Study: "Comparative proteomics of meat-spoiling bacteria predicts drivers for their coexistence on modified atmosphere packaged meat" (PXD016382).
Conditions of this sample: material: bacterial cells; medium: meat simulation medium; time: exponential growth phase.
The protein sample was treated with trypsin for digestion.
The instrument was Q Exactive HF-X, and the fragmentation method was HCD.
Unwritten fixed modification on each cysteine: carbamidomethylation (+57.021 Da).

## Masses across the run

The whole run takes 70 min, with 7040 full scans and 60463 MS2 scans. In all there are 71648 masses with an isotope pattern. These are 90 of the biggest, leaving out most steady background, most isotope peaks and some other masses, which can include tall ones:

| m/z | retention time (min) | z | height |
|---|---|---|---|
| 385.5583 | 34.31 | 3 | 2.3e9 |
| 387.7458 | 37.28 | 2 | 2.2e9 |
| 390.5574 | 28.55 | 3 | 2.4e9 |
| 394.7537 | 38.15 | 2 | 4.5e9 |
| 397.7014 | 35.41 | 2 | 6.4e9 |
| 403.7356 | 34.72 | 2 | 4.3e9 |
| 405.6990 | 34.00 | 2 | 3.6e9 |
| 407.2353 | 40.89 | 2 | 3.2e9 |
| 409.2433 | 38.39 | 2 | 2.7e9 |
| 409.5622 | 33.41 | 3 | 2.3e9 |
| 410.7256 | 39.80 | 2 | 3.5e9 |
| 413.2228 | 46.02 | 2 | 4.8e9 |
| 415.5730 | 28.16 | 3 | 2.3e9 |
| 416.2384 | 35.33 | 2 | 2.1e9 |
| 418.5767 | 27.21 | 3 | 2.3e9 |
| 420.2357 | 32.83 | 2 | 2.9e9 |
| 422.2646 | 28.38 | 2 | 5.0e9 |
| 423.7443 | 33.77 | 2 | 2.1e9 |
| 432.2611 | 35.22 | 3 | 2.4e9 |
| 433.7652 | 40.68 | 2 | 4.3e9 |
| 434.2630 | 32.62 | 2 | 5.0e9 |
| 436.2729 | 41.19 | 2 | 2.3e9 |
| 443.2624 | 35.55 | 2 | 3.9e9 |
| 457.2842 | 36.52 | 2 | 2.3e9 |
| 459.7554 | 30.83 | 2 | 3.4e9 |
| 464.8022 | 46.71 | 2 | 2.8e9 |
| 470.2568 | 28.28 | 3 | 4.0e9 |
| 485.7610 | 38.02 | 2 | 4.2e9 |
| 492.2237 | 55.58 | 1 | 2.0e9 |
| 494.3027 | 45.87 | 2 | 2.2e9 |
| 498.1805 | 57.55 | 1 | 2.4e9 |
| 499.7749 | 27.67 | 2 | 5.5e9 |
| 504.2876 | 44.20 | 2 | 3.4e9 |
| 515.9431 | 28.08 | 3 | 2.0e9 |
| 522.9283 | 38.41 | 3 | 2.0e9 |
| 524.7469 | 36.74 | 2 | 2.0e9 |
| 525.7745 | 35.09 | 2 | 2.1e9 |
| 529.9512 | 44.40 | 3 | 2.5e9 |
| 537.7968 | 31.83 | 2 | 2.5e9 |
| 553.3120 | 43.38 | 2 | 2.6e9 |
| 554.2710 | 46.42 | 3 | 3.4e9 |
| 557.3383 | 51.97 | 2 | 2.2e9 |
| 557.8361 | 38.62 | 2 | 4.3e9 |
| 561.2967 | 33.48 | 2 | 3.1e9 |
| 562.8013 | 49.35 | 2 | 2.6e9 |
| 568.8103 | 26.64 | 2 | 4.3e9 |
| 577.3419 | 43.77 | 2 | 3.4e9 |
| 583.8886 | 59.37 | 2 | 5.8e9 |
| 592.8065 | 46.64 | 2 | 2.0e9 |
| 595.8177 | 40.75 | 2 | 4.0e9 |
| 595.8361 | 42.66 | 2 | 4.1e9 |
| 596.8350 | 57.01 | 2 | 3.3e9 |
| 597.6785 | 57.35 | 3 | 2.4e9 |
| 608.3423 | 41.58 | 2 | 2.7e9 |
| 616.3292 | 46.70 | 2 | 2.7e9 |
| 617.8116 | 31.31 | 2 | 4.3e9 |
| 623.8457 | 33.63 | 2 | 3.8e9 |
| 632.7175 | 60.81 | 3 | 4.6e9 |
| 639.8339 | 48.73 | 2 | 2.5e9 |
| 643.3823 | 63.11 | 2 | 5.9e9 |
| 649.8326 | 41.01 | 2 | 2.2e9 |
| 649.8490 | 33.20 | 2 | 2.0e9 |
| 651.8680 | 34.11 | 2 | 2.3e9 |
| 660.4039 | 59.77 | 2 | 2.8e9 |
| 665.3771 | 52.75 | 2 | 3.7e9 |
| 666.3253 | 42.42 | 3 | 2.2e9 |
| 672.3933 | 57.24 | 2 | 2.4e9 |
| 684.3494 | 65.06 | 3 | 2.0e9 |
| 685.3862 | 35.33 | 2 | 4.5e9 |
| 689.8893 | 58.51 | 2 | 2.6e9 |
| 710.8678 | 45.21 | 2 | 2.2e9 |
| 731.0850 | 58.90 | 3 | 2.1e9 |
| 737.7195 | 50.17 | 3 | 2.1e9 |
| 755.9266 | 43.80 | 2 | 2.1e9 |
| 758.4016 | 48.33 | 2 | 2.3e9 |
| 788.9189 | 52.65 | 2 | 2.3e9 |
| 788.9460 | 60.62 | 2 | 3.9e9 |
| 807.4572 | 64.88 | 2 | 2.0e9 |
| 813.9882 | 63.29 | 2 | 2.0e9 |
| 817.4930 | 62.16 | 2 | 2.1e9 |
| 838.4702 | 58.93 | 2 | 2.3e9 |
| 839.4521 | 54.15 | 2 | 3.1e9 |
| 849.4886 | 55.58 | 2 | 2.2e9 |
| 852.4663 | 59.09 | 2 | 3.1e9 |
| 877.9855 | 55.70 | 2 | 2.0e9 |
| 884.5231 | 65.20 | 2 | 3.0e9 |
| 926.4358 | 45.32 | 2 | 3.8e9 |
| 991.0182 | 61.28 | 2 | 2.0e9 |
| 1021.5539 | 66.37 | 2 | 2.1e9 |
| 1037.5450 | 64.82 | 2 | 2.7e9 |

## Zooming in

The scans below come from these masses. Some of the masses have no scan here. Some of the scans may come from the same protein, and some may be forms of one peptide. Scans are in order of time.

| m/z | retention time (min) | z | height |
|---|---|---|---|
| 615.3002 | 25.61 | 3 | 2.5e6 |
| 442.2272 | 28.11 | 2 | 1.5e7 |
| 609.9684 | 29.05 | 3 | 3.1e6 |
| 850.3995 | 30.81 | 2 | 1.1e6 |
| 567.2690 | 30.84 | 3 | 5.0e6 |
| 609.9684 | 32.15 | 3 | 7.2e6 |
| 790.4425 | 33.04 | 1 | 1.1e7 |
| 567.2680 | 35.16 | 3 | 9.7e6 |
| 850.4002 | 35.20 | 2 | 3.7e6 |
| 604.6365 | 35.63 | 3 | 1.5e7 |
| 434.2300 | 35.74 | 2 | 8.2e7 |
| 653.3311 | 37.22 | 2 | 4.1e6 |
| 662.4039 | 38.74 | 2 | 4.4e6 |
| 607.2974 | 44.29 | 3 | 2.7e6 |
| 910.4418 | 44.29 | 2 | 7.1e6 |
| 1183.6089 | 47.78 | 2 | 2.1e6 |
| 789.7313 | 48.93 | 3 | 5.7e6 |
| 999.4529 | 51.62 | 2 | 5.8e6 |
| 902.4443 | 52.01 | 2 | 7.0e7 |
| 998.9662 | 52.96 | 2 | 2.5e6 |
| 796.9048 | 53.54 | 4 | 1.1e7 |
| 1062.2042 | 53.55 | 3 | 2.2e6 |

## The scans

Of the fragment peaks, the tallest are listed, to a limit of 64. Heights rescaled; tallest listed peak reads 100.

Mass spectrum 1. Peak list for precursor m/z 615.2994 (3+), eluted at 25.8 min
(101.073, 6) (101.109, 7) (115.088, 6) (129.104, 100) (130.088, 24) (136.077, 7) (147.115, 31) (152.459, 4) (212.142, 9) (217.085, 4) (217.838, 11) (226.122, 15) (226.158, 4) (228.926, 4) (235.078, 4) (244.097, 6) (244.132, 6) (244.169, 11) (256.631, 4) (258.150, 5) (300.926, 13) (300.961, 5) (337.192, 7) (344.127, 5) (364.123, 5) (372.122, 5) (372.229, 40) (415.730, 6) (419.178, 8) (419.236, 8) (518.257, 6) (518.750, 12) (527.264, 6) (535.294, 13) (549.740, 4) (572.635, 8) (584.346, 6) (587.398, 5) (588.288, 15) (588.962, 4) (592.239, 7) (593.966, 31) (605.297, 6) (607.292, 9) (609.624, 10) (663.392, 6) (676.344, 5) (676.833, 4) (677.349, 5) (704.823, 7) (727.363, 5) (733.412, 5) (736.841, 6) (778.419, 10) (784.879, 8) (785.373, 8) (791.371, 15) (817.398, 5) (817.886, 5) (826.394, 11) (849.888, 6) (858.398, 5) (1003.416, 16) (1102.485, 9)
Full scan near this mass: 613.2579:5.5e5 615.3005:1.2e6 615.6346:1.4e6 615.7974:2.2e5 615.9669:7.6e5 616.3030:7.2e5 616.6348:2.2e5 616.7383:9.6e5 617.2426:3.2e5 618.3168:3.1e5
Suggested sequence: KM[Oxidation]SELADQM[Oxidation]DKYPQK (99%)
Peaks accounted for: 129.104: y1-H2O+; 372.229: y3+; 593.966: precursor-CH4SO+++; 147.115: y1+; 130.088: y1-NH3+; 791.371: b7+; 535.294: y4+; 518.750: y8-NH3++; 826.394: y14-CH4SO++; 778.419: y6+; 609.624: precursor-NH3+++; 212.142: b2-CH4SO+; 785.373: y13++ 13C; 784.879: y13++; 101.109: a1+; 136.077: Imm-Y; 518.257: y8-H2O++; 101.073: Imm-Q; 663.392: y5+; 736.841: b12++; 849.888: y14-NH3++; 527.264: y8++; 258.150: y2-NH3+; 364.123: int(M[Oxidation]SE); 858.398: y14++; 676.344: b6+; 676.833: y11++

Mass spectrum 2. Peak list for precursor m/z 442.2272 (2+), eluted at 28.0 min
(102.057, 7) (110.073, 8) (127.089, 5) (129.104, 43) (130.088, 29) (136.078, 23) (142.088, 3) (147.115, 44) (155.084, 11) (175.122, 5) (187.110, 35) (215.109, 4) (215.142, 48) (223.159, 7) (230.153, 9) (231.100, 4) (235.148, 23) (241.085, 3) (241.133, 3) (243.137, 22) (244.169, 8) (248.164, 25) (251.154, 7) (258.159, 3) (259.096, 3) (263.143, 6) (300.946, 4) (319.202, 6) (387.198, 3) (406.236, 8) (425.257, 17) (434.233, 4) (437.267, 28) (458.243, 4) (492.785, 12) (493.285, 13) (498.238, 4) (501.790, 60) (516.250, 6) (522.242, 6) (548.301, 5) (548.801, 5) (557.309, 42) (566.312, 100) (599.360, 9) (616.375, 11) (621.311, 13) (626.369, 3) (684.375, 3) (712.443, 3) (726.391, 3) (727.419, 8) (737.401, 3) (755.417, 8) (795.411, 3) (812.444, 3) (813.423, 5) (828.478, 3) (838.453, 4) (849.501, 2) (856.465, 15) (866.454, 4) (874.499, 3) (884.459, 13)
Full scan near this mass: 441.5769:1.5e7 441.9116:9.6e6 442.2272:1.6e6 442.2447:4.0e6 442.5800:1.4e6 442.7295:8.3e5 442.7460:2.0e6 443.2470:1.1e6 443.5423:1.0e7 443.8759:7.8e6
Suggested sequence: YVVAEM[Oxidation]R (90%)
Peaks accounted for: 136.078: Imm-Y; 235.148: a2+; 621.311: y5+; 263.143: b2+; 522.242: y4+; 175.122: y1+; 387.198: y3-CH4SO+

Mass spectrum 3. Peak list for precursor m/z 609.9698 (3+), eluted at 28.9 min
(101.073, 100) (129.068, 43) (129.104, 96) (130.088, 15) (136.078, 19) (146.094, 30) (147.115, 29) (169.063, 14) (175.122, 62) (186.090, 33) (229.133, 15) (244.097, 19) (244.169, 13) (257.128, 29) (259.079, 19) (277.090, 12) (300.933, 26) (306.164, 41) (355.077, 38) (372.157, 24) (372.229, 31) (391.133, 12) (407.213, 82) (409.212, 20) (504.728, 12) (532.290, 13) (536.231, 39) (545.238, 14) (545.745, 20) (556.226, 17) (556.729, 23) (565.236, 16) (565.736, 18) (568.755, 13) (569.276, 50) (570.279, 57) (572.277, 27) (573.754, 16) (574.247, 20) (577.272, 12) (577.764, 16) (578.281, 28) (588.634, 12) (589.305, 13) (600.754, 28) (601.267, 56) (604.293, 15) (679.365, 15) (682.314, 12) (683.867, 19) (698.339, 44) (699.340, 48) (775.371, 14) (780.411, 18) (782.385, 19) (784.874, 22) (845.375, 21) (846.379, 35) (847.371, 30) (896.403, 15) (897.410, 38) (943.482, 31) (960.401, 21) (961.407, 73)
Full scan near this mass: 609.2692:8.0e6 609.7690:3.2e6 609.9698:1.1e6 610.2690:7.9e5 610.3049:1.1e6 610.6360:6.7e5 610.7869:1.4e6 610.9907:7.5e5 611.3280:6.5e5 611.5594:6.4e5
Relative to scan 1, this peptide measures about 15.99 Da lighter. Shared peaks include that scan's y1+, y3+ and y13++. Shifted by that mass: scan 1's b7+ to 775.371.
Suggested sequence: KMSELADQM[Oxidation]DKYPQK (90%)
Peaks accounted for: 101.073: Imm-Q; 129.104: y1-H2O+; 372.229: y3+; 147.115: y1+; 572.277: b5-NH3+; 784.874: y13++; 574.247: b10-H2O++; 136.078: Imm-Y; 130.088: y1-NH3+; 604.293: precursor-NH3+++; 775.371: b7+; 589.305: b5+; 588.634: precursor-CH4SO+++
Likely co-fragmented peptide: AGQDM[Oxidation]QYTMR [z=2] - 129.068: b2+; 175.122: y1+; 257.128: b3+; 306.164: y2+; 372.157: b4+; 407.213: y3+; 570.279: y4+; 698.339: y5+; 845.375: y6+; 960.401: y7+

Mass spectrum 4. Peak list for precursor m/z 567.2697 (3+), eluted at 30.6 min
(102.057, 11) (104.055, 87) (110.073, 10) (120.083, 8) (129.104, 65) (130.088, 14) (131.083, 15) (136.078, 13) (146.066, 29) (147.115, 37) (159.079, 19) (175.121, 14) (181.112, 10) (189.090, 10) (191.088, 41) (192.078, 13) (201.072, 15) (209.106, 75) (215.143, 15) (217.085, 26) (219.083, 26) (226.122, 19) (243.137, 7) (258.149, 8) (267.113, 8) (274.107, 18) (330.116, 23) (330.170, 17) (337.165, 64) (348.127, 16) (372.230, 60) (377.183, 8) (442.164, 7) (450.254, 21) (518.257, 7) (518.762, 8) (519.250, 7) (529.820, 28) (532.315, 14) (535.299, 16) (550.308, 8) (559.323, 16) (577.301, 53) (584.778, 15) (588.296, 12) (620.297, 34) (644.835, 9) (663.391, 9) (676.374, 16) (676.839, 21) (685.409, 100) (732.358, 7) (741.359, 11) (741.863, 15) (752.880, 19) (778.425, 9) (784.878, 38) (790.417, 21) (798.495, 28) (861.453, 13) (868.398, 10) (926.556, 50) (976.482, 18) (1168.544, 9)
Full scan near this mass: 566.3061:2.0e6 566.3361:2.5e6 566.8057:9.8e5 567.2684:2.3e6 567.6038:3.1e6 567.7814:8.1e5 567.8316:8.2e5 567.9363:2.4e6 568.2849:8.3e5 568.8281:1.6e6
Relative to scan 3, this peptide measures about 128.10 Da lighter. The peaks in common include that scan's y1+, y3+ and y13++.
Suggested sequence: MSELADQM[Oxidation]DKYPQK (99%)
Peaks accounted for: 104.055: Imm-M; 129.104: y1-H2O+; 372.230: y3+; 191.088: a2+; 784.878: y13++; 147.115: y1+; 620.297: y10++; 219.083: b2+; 330.116: b3-H2O+; 676.839: y11++; 752.880: y13-CH4SO++; 330.170: int(SEL); 348.127: b3+; 535.299: y4+; 584.778: y9++; 741.863: y12++ 13C; 201.072: b2-H2O+; 130.088: y1-NH3+; 861.453: y7-CH4SO+; 136.078: Imm-Y; 588.296: y10-CH4SO++; 102.057: Imm-E; 741.359: y12++; 1168.544: y9+; 644.835: y11-CH4SO++; 778.425: y6+; 663.391: y5+; 258.149: y2-NH3+; 518.762: y8-H2O++ 13C; 518.257: y8-H2O++; 732.358: y12-H2O++

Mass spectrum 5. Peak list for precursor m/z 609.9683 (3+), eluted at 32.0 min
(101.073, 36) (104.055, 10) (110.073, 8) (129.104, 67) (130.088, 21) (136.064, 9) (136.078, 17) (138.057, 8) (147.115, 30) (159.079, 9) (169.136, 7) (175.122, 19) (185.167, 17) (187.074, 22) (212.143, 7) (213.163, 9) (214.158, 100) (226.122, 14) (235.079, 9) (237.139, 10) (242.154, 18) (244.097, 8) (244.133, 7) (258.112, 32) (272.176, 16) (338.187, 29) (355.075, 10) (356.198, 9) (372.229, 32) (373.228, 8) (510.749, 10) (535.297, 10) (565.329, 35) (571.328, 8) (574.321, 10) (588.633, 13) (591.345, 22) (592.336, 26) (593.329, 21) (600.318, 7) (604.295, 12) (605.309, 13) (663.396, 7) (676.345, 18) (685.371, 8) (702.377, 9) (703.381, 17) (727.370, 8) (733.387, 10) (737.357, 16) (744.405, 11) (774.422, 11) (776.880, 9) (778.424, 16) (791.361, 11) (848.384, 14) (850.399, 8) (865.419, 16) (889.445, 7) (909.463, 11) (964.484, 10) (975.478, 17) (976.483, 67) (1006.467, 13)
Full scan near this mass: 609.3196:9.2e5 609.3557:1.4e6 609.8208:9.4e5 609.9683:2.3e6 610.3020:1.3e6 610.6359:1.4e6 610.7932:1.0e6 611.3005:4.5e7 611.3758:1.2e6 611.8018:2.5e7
Relative to scan 1, the neutral mass is about 15.99 Da lighter. The peaks in common include that scan's b6+, y1+, y3+, y4+, y5+ and y6+. Moved by the same mass, divided by the ion's charge: that scan's y13++ to 776.880, y14++ to 850.399.
Suggested sequence: KM[Oxidation]SELADQMDKYPQK (99%)
Peaks accounted for: 129.104: y1-H2O+; 101.073: Imm-Q; 372.229: y3+; 147.115: y1+; 130.088: y1-NH3+; 676.345: b6+; 136.078: Imm-Y; 778.424: y6+; 588.633: precursor-CH4SO+++; 605.309: b5+; 604.295: precursor-NH3+++; 909.463: y7+; 535.297: y4+; 104.055: Imm-M; 510.749: y8-NH3++; 776.880: y13++; 850.399: y14++; 727.370: b7-CH4SO+; 663.396: y5+; 212.143: b2-CH4SO+

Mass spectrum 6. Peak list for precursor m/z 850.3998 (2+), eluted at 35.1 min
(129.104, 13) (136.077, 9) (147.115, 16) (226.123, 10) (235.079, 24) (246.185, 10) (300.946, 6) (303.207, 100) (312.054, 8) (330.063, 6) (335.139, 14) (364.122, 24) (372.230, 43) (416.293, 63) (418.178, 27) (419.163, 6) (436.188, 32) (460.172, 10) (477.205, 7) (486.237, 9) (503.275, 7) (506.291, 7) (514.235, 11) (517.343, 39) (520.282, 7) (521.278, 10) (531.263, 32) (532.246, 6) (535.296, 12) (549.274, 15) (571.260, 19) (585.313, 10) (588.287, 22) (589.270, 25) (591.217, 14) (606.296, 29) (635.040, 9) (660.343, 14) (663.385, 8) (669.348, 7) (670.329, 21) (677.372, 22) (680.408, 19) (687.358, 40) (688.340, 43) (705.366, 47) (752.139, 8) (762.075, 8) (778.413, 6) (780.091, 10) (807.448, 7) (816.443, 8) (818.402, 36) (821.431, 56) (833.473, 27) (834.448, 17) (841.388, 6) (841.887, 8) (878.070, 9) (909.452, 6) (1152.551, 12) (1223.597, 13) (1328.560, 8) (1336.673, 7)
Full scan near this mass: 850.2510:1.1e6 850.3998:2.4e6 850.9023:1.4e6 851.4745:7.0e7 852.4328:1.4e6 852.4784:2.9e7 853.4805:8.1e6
The same neutral mass as scan 4, in a different charge state, but 5 min later. A modification may sit on another residue here, which would move the fragments between the two sites. Shared peaks include scan 4's y1+, y3+, y4+, y5+ and y6+.
Suggested sequence: M[Oxidation]SELADQMDKYPQK (99%)
Peaks accounted for: 372.230: y3+; 818.402: precursor-CH4SO++; 364.122: b3+; 235.079: b2+; 147.115: y1+; 129.104: y1-H2O+; 1223.597: y10+; 535.296: y4+; 1152.551: y9+; 136.077: Imm-Y; 841.887: precursor-NH3++; 663.385: y5+; 1328.560: b11+; 477.205: b4+; 1336.673: y11+; 841.388: precursor-H2O++; 909.452: y7+; 778.413: y6+

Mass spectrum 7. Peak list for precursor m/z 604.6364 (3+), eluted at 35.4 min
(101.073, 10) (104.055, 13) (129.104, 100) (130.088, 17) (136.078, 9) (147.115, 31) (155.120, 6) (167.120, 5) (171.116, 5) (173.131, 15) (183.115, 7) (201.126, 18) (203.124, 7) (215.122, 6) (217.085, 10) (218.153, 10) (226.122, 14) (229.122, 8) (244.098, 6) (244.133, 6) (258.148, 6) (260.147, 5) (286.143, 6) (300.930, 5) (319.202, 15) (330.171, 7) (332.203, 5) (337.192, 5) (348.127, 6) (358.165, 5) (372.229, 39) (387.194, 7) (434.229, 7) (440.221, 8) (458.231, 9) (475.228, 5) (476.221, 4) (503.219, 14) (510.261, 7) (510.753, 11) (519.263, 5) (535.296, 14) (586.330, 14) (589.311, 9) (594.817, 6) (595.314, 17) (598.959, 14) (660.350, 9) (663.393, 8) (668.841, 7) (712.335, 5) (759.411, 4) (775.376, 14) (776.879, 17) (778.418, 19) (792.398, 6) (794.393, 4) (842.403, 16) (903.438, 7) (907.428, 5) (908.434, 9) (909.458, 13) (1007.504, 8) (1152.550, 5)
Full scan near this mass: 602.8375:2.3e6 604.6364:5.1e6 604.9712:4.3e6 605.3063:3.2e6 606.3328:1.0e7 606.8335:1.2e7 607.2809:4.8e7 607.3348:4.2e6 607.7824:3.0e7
Relative to scan 5, this peptide measures about 16.00 Da lighter. Shared peaks include scan 5's y1+, y3+, y4+, y5+, y6+, y7+ and y13++. Moved by the same mass, divided by the ion's charge: scan 5's b5+ to 589.311, b6+ to 660.350, y14++ to 842.403.
Suggested sequence: KMSELADQMDKYPQK (99%)
Peaks accounted for: 129.104: y1-H2O+; 372.229: y3+; 147.115: y1+; 778.418: y6+; 776.879: y13++; 130.088: y1-NH3+; 842.403: y14++; 226.122: int(PQ); 598.959: precursor-NH3+++; 535.296: y4+; 775.376: b7+; 909.458: y7+; 104.055: Imm-M; 510.753: y8-NH3++; 217.085: int(SE); 101.073: Imm-Q; 589.311: b5+; 660.350: b6+; 136.078: Imm-Y; 663.393: y5+; 330.171: int(SEL); 668.841: y11++; 903.438: b8+; 510.261: y8-H2O++; 258.148: y2-NH3+; 244.133: int(DK); 348.127: int(MSE); 244.098: int(DQ); 260.147: b2+; 519.263: y8++; 1152.550: y9+; 332.203: y5++; 712.335: b12-NH3++; 476.221: b4+

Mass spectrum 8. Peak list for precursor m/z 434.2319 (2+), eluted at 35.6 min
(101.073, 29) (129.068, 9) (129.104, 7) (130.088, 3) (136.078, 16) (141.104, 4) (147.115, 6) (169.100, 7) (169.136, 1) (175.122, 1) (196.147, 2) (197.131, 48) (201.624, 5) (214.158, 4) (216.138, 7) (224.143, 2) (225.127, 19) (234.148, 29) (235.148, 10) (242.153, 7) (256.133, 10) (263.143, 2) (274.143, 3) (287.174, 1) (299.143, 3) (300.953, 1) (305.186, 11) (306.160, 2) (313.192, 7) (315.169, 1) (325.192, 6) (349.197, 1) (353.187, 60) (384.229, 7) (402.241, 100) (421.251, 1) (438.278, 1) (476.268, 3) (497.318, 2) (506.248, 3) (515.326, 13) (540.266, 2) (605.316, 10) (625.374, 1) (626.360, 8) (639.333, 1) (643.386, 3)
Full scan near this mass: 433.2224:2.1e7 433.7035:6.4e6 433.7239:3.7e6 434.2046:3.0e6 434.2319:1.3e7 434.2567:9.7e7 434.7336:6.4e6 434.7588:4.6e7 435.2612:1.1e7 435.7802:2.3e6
Relative to scan 2, this peptide measures about 15.99 Da lighter. Shared peaks include that scan's b2+ and y1+. Shifted by that mass: that scan's y4+ to 506.248, y5+ to 605.316.
Suggested sequence: YVVAEMR (90%)
Peaks accounted for: 136.078: Imm-Y; 235.148: a2+; 605.316: y5+; 506.248: y4+; 263.143: b2+; 175.122: y1+

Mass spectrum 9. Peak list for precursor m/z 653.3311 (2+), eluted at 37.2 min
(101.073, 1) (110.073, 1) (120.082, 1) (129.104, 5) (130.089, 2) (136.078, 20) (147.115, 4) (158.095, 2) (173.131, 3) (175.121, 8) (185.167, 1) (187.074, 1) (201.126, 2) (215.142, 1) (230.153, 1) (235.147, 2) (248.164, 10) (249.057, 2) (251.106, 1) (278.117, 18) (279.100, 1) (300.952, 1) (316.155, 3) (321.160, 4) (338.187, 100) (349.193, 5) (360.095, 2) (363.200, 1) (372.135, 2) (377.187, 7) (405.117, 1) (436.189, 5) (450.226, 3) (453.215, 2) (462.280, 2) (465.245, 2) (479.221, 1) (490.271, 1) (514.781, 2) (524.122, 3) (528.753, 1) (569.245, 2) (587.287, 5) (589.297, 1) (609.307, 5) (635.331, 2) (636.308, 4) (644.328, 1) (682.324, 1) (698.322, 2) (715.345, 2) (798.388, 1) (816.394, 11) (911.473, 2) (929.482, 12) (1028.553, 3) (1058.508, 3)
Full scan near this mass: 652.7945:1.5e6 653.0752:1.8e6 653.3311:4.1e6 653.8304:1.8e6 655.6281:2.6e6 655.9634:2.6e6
Suggested sequence: GGYVLTQHSDTK (99%)
Peaks accounted for: 136.078: Imm-Y; 278.117: b3+; 929.482: y8+; 816.394: y7+; 248.164: y2+; 377.187: b4+; 129.104: y1-H2O+; 349.193: a4+; 587.287: y5+; 147.115: y1+; 1028.553: y9+; 450.226: y4+; 1058.508: b10+; 715.345: y6+; 514.781: y9++; 698.322: y6-NH3+; 465.245: y8++; 911.473: y8-H2O+; 462.280: a5+; 130.089: y1-NH3+; 798.388: y7-H2O+; 230.153: y2-H2O+; 110.073: Imm-H; 101.073: Imm-Q; 490.271: b5+; 644.328: precursor-H2O++

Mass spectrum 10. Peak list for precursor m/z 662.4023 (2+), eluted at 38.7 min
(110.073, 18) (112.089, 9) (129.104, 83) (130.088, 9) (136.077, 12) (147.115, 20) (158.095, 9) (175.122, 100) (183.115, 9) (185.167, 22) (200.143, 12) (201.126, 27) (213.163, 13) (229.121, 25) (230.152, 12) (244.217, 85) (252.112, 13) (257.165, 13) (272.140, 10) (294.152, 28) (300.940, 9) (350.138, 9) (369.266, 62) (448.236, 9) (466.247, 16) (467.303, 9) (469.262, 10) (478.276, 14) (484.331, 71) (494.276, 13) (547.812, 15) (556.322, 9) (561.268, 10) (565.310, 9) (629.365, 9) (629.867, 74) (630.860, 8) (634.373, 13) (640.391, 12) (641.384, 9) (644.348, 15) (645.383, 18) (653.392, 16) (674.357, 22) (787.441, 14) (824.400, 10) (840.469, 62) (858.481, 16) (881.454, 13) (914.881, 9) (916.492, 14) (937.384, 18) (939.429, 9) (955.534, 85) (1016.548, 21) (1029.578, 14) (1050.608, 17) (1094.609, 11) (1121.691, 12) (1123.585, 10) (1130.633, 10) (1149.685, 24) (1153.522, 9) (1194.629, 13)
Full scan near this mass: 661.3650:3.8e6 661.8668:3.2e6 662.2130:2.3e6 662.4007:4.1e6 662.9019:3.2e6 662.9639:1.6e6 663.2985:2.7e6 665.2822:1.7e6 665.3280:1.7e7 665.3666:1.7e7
Suggested sequence: LVRPSGTEPLVR (99%)
Peaks accounted for: 175.122: y1+; 955.534: y9+; 484.331: y4+; 840.469: b8+; 369.266: b3+; 1149.685: b11+; 185.167: a2+; 1050.608: b10+; 653.392: precursor-H2O++; 858.481: y8+; 547.812: y10-NH3++; 213.163: b2+; 257.165: y2-NH3+; 1094.609: y10-NH3+; 469.262: b9++; 556.322: y10++; 112.089: Imm-R-NH3; 158.095: y1-NH3+; 467.303: y4-NH3+

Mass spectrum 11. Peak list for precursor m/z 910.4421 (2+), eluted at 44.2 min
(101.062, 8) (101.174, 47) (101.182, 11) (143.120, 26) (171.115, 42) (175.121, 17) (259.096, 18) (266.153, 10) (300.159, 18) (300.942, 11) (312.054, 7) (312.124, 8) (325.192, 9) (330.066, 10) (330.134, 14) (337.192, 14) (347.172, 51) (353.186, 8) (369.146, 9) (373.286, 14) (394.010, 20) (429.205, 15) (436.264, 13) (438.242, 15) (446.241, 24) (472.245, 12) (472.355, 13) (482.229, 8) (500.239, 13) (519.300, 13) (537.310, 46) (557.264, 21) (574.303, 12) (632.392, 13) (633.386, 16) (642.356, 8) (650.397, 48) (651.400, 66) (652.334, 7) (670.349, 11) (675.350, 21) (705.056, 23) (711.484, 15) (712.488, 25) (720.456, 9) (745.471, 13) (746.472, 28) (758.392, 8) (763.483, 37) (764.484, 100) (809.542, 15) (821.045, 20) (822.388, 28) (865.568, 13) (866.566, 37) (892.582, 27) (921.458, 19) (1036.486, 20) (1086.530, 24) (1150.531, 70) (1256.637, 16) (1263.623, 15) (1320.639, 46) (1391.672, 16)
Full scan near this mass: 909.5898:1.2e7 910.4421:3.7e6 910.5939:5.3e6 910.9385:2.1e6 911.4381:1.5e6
Suggested sequence: GLEEAGINDVM[Oxidation]TQVGDR (99%)
Peaks accounted for: 1150.531: y10+; 347.172: y3+; 1320.639: y12+; 171.115: b2+; 822.388: y7+; 143.120: a2+; 446.241: y4+; 1086.530: y10-CH4SO+; 557.264: b6+; 675.350: y6+; 1036.486: y9+; 921.458: y8+; 300.159: b3+; 175.121: y1+; 1391.672: y13+; 1256.637: y12-CH4SO+; 429.205: b4+; 1263.623: y11+; 330.134: int(EEA); 500.239: b5+; 472.245: a5+; 574.303: y5+; 670.349: b7+; 642.356: a7+; 758.392: y7-CH4SO+; 482.229: b5-H2O+; 312.124: int(EEA-H2O); 652.334: b7-H2O+

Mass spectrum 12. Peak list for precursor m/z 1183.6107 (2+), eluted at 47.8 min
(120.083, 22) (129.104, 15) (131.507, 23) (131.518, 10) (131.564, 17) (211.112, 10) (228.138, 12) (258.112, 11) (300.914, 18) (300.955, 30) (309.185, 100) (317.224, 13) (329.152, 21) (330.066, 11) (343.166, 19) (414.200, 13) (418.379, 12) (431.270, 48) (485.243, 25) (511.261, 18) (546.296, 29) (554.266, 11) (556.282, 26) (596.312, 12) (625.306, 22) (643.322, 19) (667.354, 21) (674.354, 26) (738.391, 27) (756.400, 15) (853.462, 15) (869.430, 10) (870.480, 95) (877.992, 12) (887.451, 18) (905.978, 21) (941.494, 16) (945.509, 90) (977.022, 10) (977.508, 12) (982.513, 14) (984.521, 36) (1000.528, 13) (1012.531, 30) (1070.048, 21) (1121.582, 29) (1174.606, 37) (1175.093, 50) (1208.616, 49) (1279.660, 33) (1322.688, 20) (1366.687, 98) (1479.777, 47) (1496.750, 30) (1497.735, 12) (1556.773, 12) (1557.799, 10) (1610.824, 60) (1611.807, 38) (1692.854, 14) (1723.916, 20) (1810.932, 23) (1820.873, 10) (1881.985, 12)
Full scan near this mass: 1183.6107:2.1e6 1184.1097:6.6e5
Suggested sequence: VQDAAASIMISASHNPVQDNGIK (99%)
Peaks accounted for: 1366.687: y13+; 870.480: y8+; 1610.824: y15+; 1175.093: precursor-NH3++; 1208.616: y11+; 431.270: y4+; 1479.777: y14+; 1174.606: precursor-H2O++; 984.521: y9+; 1279.660: y12+; 1012.531: y20++; 1496.750: b15+; 546.296: y5+; 1121.582: y10+; 738.391: b8-H2O+; 556.282: b6+; 674.354: y6+; 485.243: b5+; 1810.932: y17+; 625.306: b7-H2O+; 329.152: int(DAAA); 905.978: y17++; 1070.048: y21++; 1723.916: y16+; 343.166: b3+; 643.322: b7+; 887.451: b9+; 941.494: y18++; 756.400: b8+; 129.104: y1-H2O+; 853.462: y8-NH3+; 1692.854: b17+; 982.513: b10-H2O+; 317.224: y3+; 1000.528: b10+; 414.200: b4+; 1881.985: y18+; 228.138: b2+; 554.266: int(PVQDN); 258.112: int(DAA); 977.022: y19++; 211.112: b2-NH3+; 869.430: b9-H2O+

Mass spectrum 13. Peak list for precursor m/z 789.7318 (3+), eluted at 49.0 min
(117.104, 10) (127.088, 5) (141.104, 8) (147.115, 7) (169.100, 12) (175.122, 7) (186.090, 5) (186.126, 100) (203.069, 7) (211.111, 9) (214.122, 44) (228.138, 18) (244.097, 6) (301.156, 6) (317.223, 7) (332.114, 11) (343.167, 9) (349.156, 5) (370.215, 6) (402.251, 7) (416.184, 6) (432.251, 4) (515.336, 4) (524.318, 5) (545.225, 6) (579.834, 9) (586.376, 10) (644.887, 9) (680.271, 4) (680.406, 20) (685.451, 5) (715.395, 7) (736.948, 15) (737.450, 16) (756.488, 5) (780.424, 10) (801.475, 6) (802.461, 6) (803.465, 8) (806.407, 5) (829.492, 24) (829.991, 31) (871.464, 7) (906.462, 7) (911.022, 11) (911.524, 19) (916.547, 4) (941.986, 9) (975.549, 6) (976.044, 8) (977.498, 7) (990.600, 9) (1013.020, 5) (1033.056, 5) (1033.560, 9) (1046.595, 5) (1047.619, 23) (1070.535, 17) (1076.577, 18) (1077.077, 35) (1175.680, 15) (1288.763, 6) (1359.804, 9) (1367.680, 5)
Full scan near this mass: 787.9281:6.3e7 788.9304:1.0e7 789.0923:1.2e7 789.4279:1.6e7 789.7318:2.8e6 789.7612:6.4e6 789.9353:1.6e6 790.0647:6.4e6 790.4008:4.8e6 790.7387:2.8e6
Relative to scan 12, this peptide measures about 0.97 Da heavier. Shared peaks include that scan's b2+, b3+ and y3+. Shifted by that mass, divided by the ion's charge: scan 12's y8+ to 871.464, y13+ to 1367.680, y17++ to 906.462, y18++ to 941.986, y19++ to 977.498.
Suggested sequence: VQDAAASIMISASHNPVQDN[Deamidated]GIK (98%)
Peaks accounted for: 228.138: b2+; 1070.535: y21++; 941.986: y18++; 211.111: b2-NH3+; 343.167: b3+; 977.498: y19++; 317.223: y3+; 871.464: y8+; 906.462: y17++; 147.115: y1+; 806.407: y15++; 1367.680: y13+; 1013.020: y20++; 432.251: y4+

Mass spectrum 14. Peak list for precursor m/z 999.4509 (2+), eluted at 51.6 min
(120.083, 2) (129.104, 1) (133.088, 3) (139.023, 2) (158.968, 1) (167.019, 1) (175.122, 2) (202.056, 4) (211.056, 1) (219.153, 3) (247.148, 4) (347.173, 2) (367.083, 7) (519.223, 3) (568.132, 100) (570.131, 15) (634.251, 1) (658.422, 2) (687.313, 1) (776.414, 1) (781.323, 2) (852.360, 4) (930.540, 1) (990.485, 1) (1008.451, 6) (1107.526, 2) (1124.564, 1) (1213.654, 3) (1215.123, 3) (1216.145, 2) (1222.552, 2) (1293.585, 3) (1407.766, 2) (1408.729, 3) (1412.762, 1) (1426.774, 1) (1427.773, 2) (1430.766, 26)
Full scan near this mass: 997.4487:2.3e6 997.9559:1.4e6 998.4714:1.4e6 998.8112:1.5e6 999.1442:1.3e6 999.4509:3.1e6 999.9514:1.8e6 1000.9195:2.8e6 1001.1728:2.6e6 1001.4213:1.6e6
Suggested sequence: FVVDN[Deamidated]EADVGVAFDGDGDR (85%) / FVVDNEADVGVAFDGDGDR as its M+1 isotope (5%)
The extra dalton could be deamidation or an isotope peak.
Peaks accounted for (best match): 1008.451: y10+; 247.148: b2+; 852.360: y8+; 219.153: a2+; 519.223: y5+; 1293.585: y13+; 175.122: y1+; 1107.526: y11+; 120.083: Imm-F; 1222.552: y12+; 347.173: y3+; 781.323: y7+; 687.313: b6-H2O+; 634.251: y6+

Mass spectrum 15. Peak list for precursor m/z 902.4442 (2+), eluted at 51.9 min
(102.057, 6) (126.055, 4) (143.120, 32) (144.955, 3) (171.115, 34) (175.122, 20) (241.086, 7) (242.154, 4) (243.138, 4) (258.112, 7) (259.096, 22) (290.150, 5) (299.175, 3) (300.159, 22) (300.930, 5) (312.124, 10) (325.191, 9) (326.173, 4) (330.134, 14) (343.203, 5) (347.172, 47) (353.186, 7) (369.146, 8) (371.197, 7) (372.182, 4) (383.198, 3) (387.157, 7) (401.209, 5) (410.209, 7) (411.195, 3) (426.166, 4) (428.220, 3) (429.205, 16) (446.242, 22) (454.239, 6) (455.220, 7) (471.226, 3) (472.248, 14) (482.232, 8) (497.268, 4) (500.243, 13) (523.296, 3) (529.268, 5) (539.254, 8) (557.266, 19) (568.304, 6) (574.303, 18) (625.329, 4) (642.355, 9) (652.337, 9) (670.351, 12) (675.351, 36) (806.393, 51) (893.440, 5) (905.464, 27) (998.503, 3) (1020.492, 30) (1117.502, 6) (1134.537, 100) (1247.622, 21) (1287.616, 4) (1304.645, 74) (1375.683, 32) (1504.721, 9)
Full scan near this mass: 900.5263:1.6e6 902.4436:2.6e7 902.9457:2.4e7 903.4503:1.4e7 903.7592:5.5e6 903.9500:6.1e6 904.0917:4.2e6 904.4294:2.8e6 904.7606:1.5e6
Against scan 11, the neutral mass is about 16.00 Da lighter. The peaks in common include that scan's b5+, b6+, b7+, y1+, y3+, y4+, y5+ and y6+. Moved by the same mass: that scan's y7+ to 806.393, y8+ to 905.464, y9+ to 1020.492, y10+ to 1134.537, y11+ to 1247.622.
Suggested sequence: GLEEAGINDVMTQVGDR (99%)
Peaks accounted for: 1134.537: y10+; 1304.645: y12+; 806.393: y7+; 347.172: y3+; 675.351: y6+; 171.115: b2+; 1375.683: y13+; 143.120: a2+; 1020.492: y9+; 905.464: y8+; 300.159: b3+; 259.096: int(EE); 446.242: y4+; 1247.622: y11+; 175.122: y1+; 557.266: b6+; 574.303: y5+; 429.205: b4+; 330.134: int(EEA); 472.248: a5+; 500.243: b5+; 670.351: b7+; 312.124: int(EEA-H2O); 642.355: a7+; 1504.721: y14+; 652.337: b7-H2O+; 482.232: b5-H2O+; 539.254: b6-H2O+; 371.197: int(EAGI); 258.112: int(EAG); 241.086: int(EE-H2O); 387.157: int(EEAG); 1117.502: y10-NH3+; 102.057: Imm-E; 529.268: a6+; 401.209: a4+; 290.150: y2+; 893.440: precursor-H2O++; 243.138: int(LE); 1287.616: y12-NH3+; 242.154: int(AGI); 372.182: int(LEE); 411.195: b4-H2O+

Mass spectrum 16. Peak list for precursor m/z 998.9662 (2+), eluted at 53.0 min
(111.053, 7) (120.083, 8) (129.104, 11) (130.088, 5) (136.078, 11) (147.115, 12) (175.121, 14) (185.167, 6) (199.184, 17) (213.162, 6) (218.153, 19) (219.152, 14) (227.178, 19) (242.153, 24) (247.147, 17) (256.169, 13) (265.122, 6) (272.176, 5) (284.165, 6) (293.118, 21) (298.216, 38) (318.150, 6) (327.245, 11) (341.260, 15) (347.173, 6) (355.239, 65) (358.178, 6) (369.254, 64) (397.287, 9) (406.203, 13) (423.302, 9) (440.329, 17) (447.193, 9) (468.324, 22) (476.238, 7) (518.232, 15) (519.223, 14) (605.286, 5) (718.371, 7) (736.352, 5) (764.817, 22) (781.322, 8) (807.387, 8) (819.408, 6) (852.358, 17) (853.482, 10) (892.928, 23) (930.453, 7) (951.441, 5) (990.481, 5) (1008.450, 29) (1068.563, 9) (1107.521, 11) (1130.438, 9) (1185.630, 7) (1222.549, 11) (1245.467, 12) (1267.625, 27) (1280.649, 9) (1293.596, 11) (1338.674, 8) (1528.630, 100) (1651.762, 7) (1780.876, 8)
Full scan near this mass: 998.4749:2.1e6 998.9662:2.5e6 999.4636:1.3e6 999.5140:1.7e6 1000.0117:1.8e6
Compared with scan 14, this peptide measures about 0.97 Da lighter. Recurring here: scan 14's y3+, y5+, y7+, y8+, y10+, y11+, y12+ and y13+.
Suggested sequence: FVVDNEADVGVAFDGDGDR (99%)
Peaks accounted for: 1008.450: y10+; 247.147: b2+; 852.358: y8+; 219.152: a2+; 519.223: y5+; 175.121: y1+; 1107.521: y11+; 1222.549: y12+; 1293.596: y13+; 120.083: Imm-F; 781.322: y7+; 347.173: y3+
Likely co-fragmented peptide: YEIMYIVRPDIEEEAK [z=2] - 147.115: y1+; 218.153: y2+; 293.118: b2+; 406.203: b3+; 476.238: y4+; 605.286: y5+; 718.371: y6+; 930.453: y8+; 1068.563: b8+; 1185.630: y10+; 1280.649: b10+; 1780.876: b14+

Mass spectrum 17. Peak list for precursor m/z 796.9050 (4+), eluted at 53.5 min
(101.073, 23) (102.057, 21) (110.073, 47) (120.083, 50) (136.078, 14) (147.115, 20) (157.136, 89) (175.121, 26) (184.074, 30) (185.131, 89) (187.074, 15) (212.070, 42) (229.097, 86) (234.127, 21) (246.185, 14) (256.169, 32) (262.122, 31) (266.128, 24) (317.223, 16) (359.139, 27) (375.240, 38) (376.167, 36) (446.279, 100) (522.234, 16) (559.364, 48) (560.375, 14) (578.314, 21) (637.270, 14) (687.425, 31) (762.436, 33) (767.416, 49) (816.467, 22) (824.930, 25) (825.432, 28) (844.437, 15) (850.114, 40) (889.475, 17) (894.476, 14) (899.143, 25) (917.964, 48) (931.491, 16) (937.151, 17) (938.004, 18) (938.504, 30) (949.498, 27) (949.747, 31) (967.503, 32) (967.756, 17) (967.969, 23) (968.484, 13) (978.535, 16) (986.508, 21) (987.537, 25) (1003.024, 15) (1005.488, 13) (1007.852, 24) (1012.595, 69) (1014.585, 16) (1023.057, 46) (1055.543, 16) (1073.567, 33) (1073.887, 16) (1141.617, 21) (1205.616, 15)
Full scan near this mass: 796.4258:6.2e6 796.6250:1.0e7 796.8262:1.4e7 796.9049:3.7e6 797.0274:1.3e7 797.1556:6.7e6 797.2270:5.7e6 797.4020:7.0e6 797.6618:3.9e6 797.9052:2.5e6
Suggested sequence: NNFNFGGEQSGHIVLLDHNTTGDGMLVAVK (90%)
Peaks accounted for: 229.097: b2+; 120.083: Imm-F; 110.073: Imm-H; 212.070: b2-NH3+; 850.114: y25+++; 376.167: b3+; 262.122: int(FGG); 359.139: b3-NH3+; 899.143: y26+++; 101.073: Imm-Q; 102.057: Imm-E; 147.115: y1+; 937.151: y27+++; 317.223: y3+; 246.185: y2+
Likely co-fragmented peptide: LAAIQHQPVTYVLTHDSVAVGEDGPTHEPVEQLASLR [z=5] - 175.121: y1+; 185.131: b2+; 256.169: b3+; 375.240: y3+; 446.279: y4+; 559.364: y5+; 687.425: y6+; 762.436: b7+; 816.467: y7+; 1012.595: y9+

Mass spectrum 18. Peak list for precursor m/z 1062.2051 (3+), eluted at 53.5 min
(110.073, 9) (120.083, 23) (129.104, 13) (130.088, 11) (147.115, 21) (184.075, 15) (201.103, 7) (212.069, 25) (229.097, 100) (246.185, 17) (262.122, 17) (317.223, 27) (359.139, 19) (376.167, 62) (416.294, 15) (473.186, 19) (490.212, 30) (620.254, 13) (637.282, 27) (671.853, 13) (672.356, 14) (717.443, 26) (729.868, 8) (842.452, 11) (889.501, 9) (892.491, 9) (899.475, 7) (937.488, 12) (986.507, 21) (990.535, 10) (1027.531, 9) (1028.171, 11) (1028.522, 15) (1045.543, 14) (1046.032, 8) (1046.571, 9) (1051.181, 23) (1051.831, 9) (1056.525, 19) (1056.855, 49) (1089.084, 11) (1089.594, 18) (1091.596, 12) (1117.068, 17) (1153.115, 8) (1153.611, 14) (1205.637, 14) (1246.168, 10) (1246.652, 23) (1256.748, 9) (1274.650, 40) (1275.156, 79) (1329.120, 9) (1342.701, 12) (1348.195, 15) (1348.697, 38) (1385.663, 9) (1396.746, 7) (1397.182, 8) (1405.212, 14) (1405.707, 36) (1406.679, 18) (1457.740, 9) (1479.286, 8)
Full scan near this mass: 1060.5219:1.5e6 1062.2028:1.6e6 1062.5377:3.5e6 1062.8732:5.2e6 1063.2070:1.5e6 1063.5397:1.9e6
Same neutral mass as scan 17, in a different charge state and at about the same time. The peaks in common include scan 17's b2+, b3+, y1+, y2+ and y3+.
Suggested sequence: NNFNFGGEQSGHIVLLDHNTTGDGMLVAVK (99%)
Peaks accounted for: 229.097: b2+; 376.167: b3+; 1056.855: precursor-NH3+++ 13C; 1348.697: y26++ 13C; 1405.707: y27++ 13C; 490.212: b4+; 637.282: b5+; 317.223: y3+; 717.443: y7+; 212.069: b2-NH3+; 120.083: Imm-F; 147.115: y1+; 473.186: b4-NH3+; 1056.525: precursor-NH3+++; 359.139: b3-NH3+; 1089.594: y21++ 13C; 246.185: y2+; 262.122: int(NF); 1348.195: y26++; 416.294: y4+; 1205.637: y12+; 1153.611: y22++ 13C; 1405.212: y27++; 672.356: y13++ 13C; 620.254: b5-NH3+; 129.104: y1-H2O+; 671.853: y13++; 1091.596: y11+; 1342.701: y13+; 842.452: y16++; 130.088: y1-NH3+; 1089.084: y21++; 990.535: y10+; 110.073: Imm-H; 889.501: y9+; 1153.115: y22++; 201.103: a2+

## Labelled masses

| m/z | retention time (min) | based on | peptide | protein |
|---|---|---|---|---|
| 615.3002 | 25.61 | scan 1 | KM[Oxidation]SELADQM[Oxidation]DKYPQK | glmM |
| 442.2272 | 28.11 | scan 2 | YVVAEM[Oxidation]R | glmM |
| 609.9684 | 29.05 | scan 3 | KMSELADQM[Oxidation]DKYPQK | glmM |
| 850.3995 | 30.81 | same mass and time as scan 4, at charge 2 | MSELADQM[Oxidation]DKYPQK | glmM |
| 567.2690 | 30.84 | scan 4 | MSELADQM[Oxidation]DKYPQK | glmM |
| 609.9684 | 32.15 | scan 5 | KM[Oxidation]SELADQMDKYPQK | glmM |
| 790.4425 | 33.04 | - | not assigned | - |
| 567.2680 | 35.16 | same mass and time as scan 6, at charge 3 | M[Oxidation]SELADQMDKYPQK | glmM |
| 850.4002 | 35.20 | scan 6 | M[Oxidation]SELADQMDKYPQK | glmM |
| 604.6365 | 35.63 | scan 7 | KMSELADQMDKYPQK | glmM |
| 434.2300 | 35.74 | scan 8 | YVVAEMR | glmM |
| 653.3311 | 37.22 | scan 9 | GGYVLTQHSDTK | glmM |
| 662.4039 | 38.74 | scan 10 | LVRPSGTEPLVR | glmM |
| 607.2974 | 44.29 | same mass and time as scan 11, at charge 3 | GLEEAGINDVM[Oxidation]TQVGDR | glmM |
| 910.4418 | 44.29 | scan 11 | GLEEAGINDVM[Oxidation]TQVGDR | glmM |
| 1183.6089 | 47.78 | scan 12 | VQDAAASIMISASHNPVQDNGIK | glmM |
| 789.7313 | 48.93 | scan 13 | VQDAAASIMISASHNPVQDN[Deamidated]GIK | glmM |
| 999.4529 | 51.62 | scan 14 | FVVDN[Deamidated]EADVGVAFDGDGDR | glmM |
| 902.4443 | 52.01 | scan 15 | GLEEAGINDVMTQVGDR | glmM |
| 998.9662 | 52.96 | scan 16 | FVVDNEADVGVAFDGDGDR | glmM |
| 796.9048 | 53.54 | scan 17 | NNFNFGGEQSGHIVLLDHNTTGDGMLVAVK | glmM |
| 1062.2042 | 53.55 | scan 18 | NNFNFGGEQSGHIVLLDHNTTGDGMLVAVK | glmM |

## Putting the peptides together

- Scans 1, 2, 3, 4, 5, 6, 7, 8, 9, 10, 11, 12, 13, 14, 15, 16, 17 and 18: 9 peptides of Phosphoglucosamine mutase (glmM, A0A1D2JTH2). These scans cover residues 30-41, 90-112, 229-247, 295-318, 320-349, 360-374 and 410-421 of its 449 residues.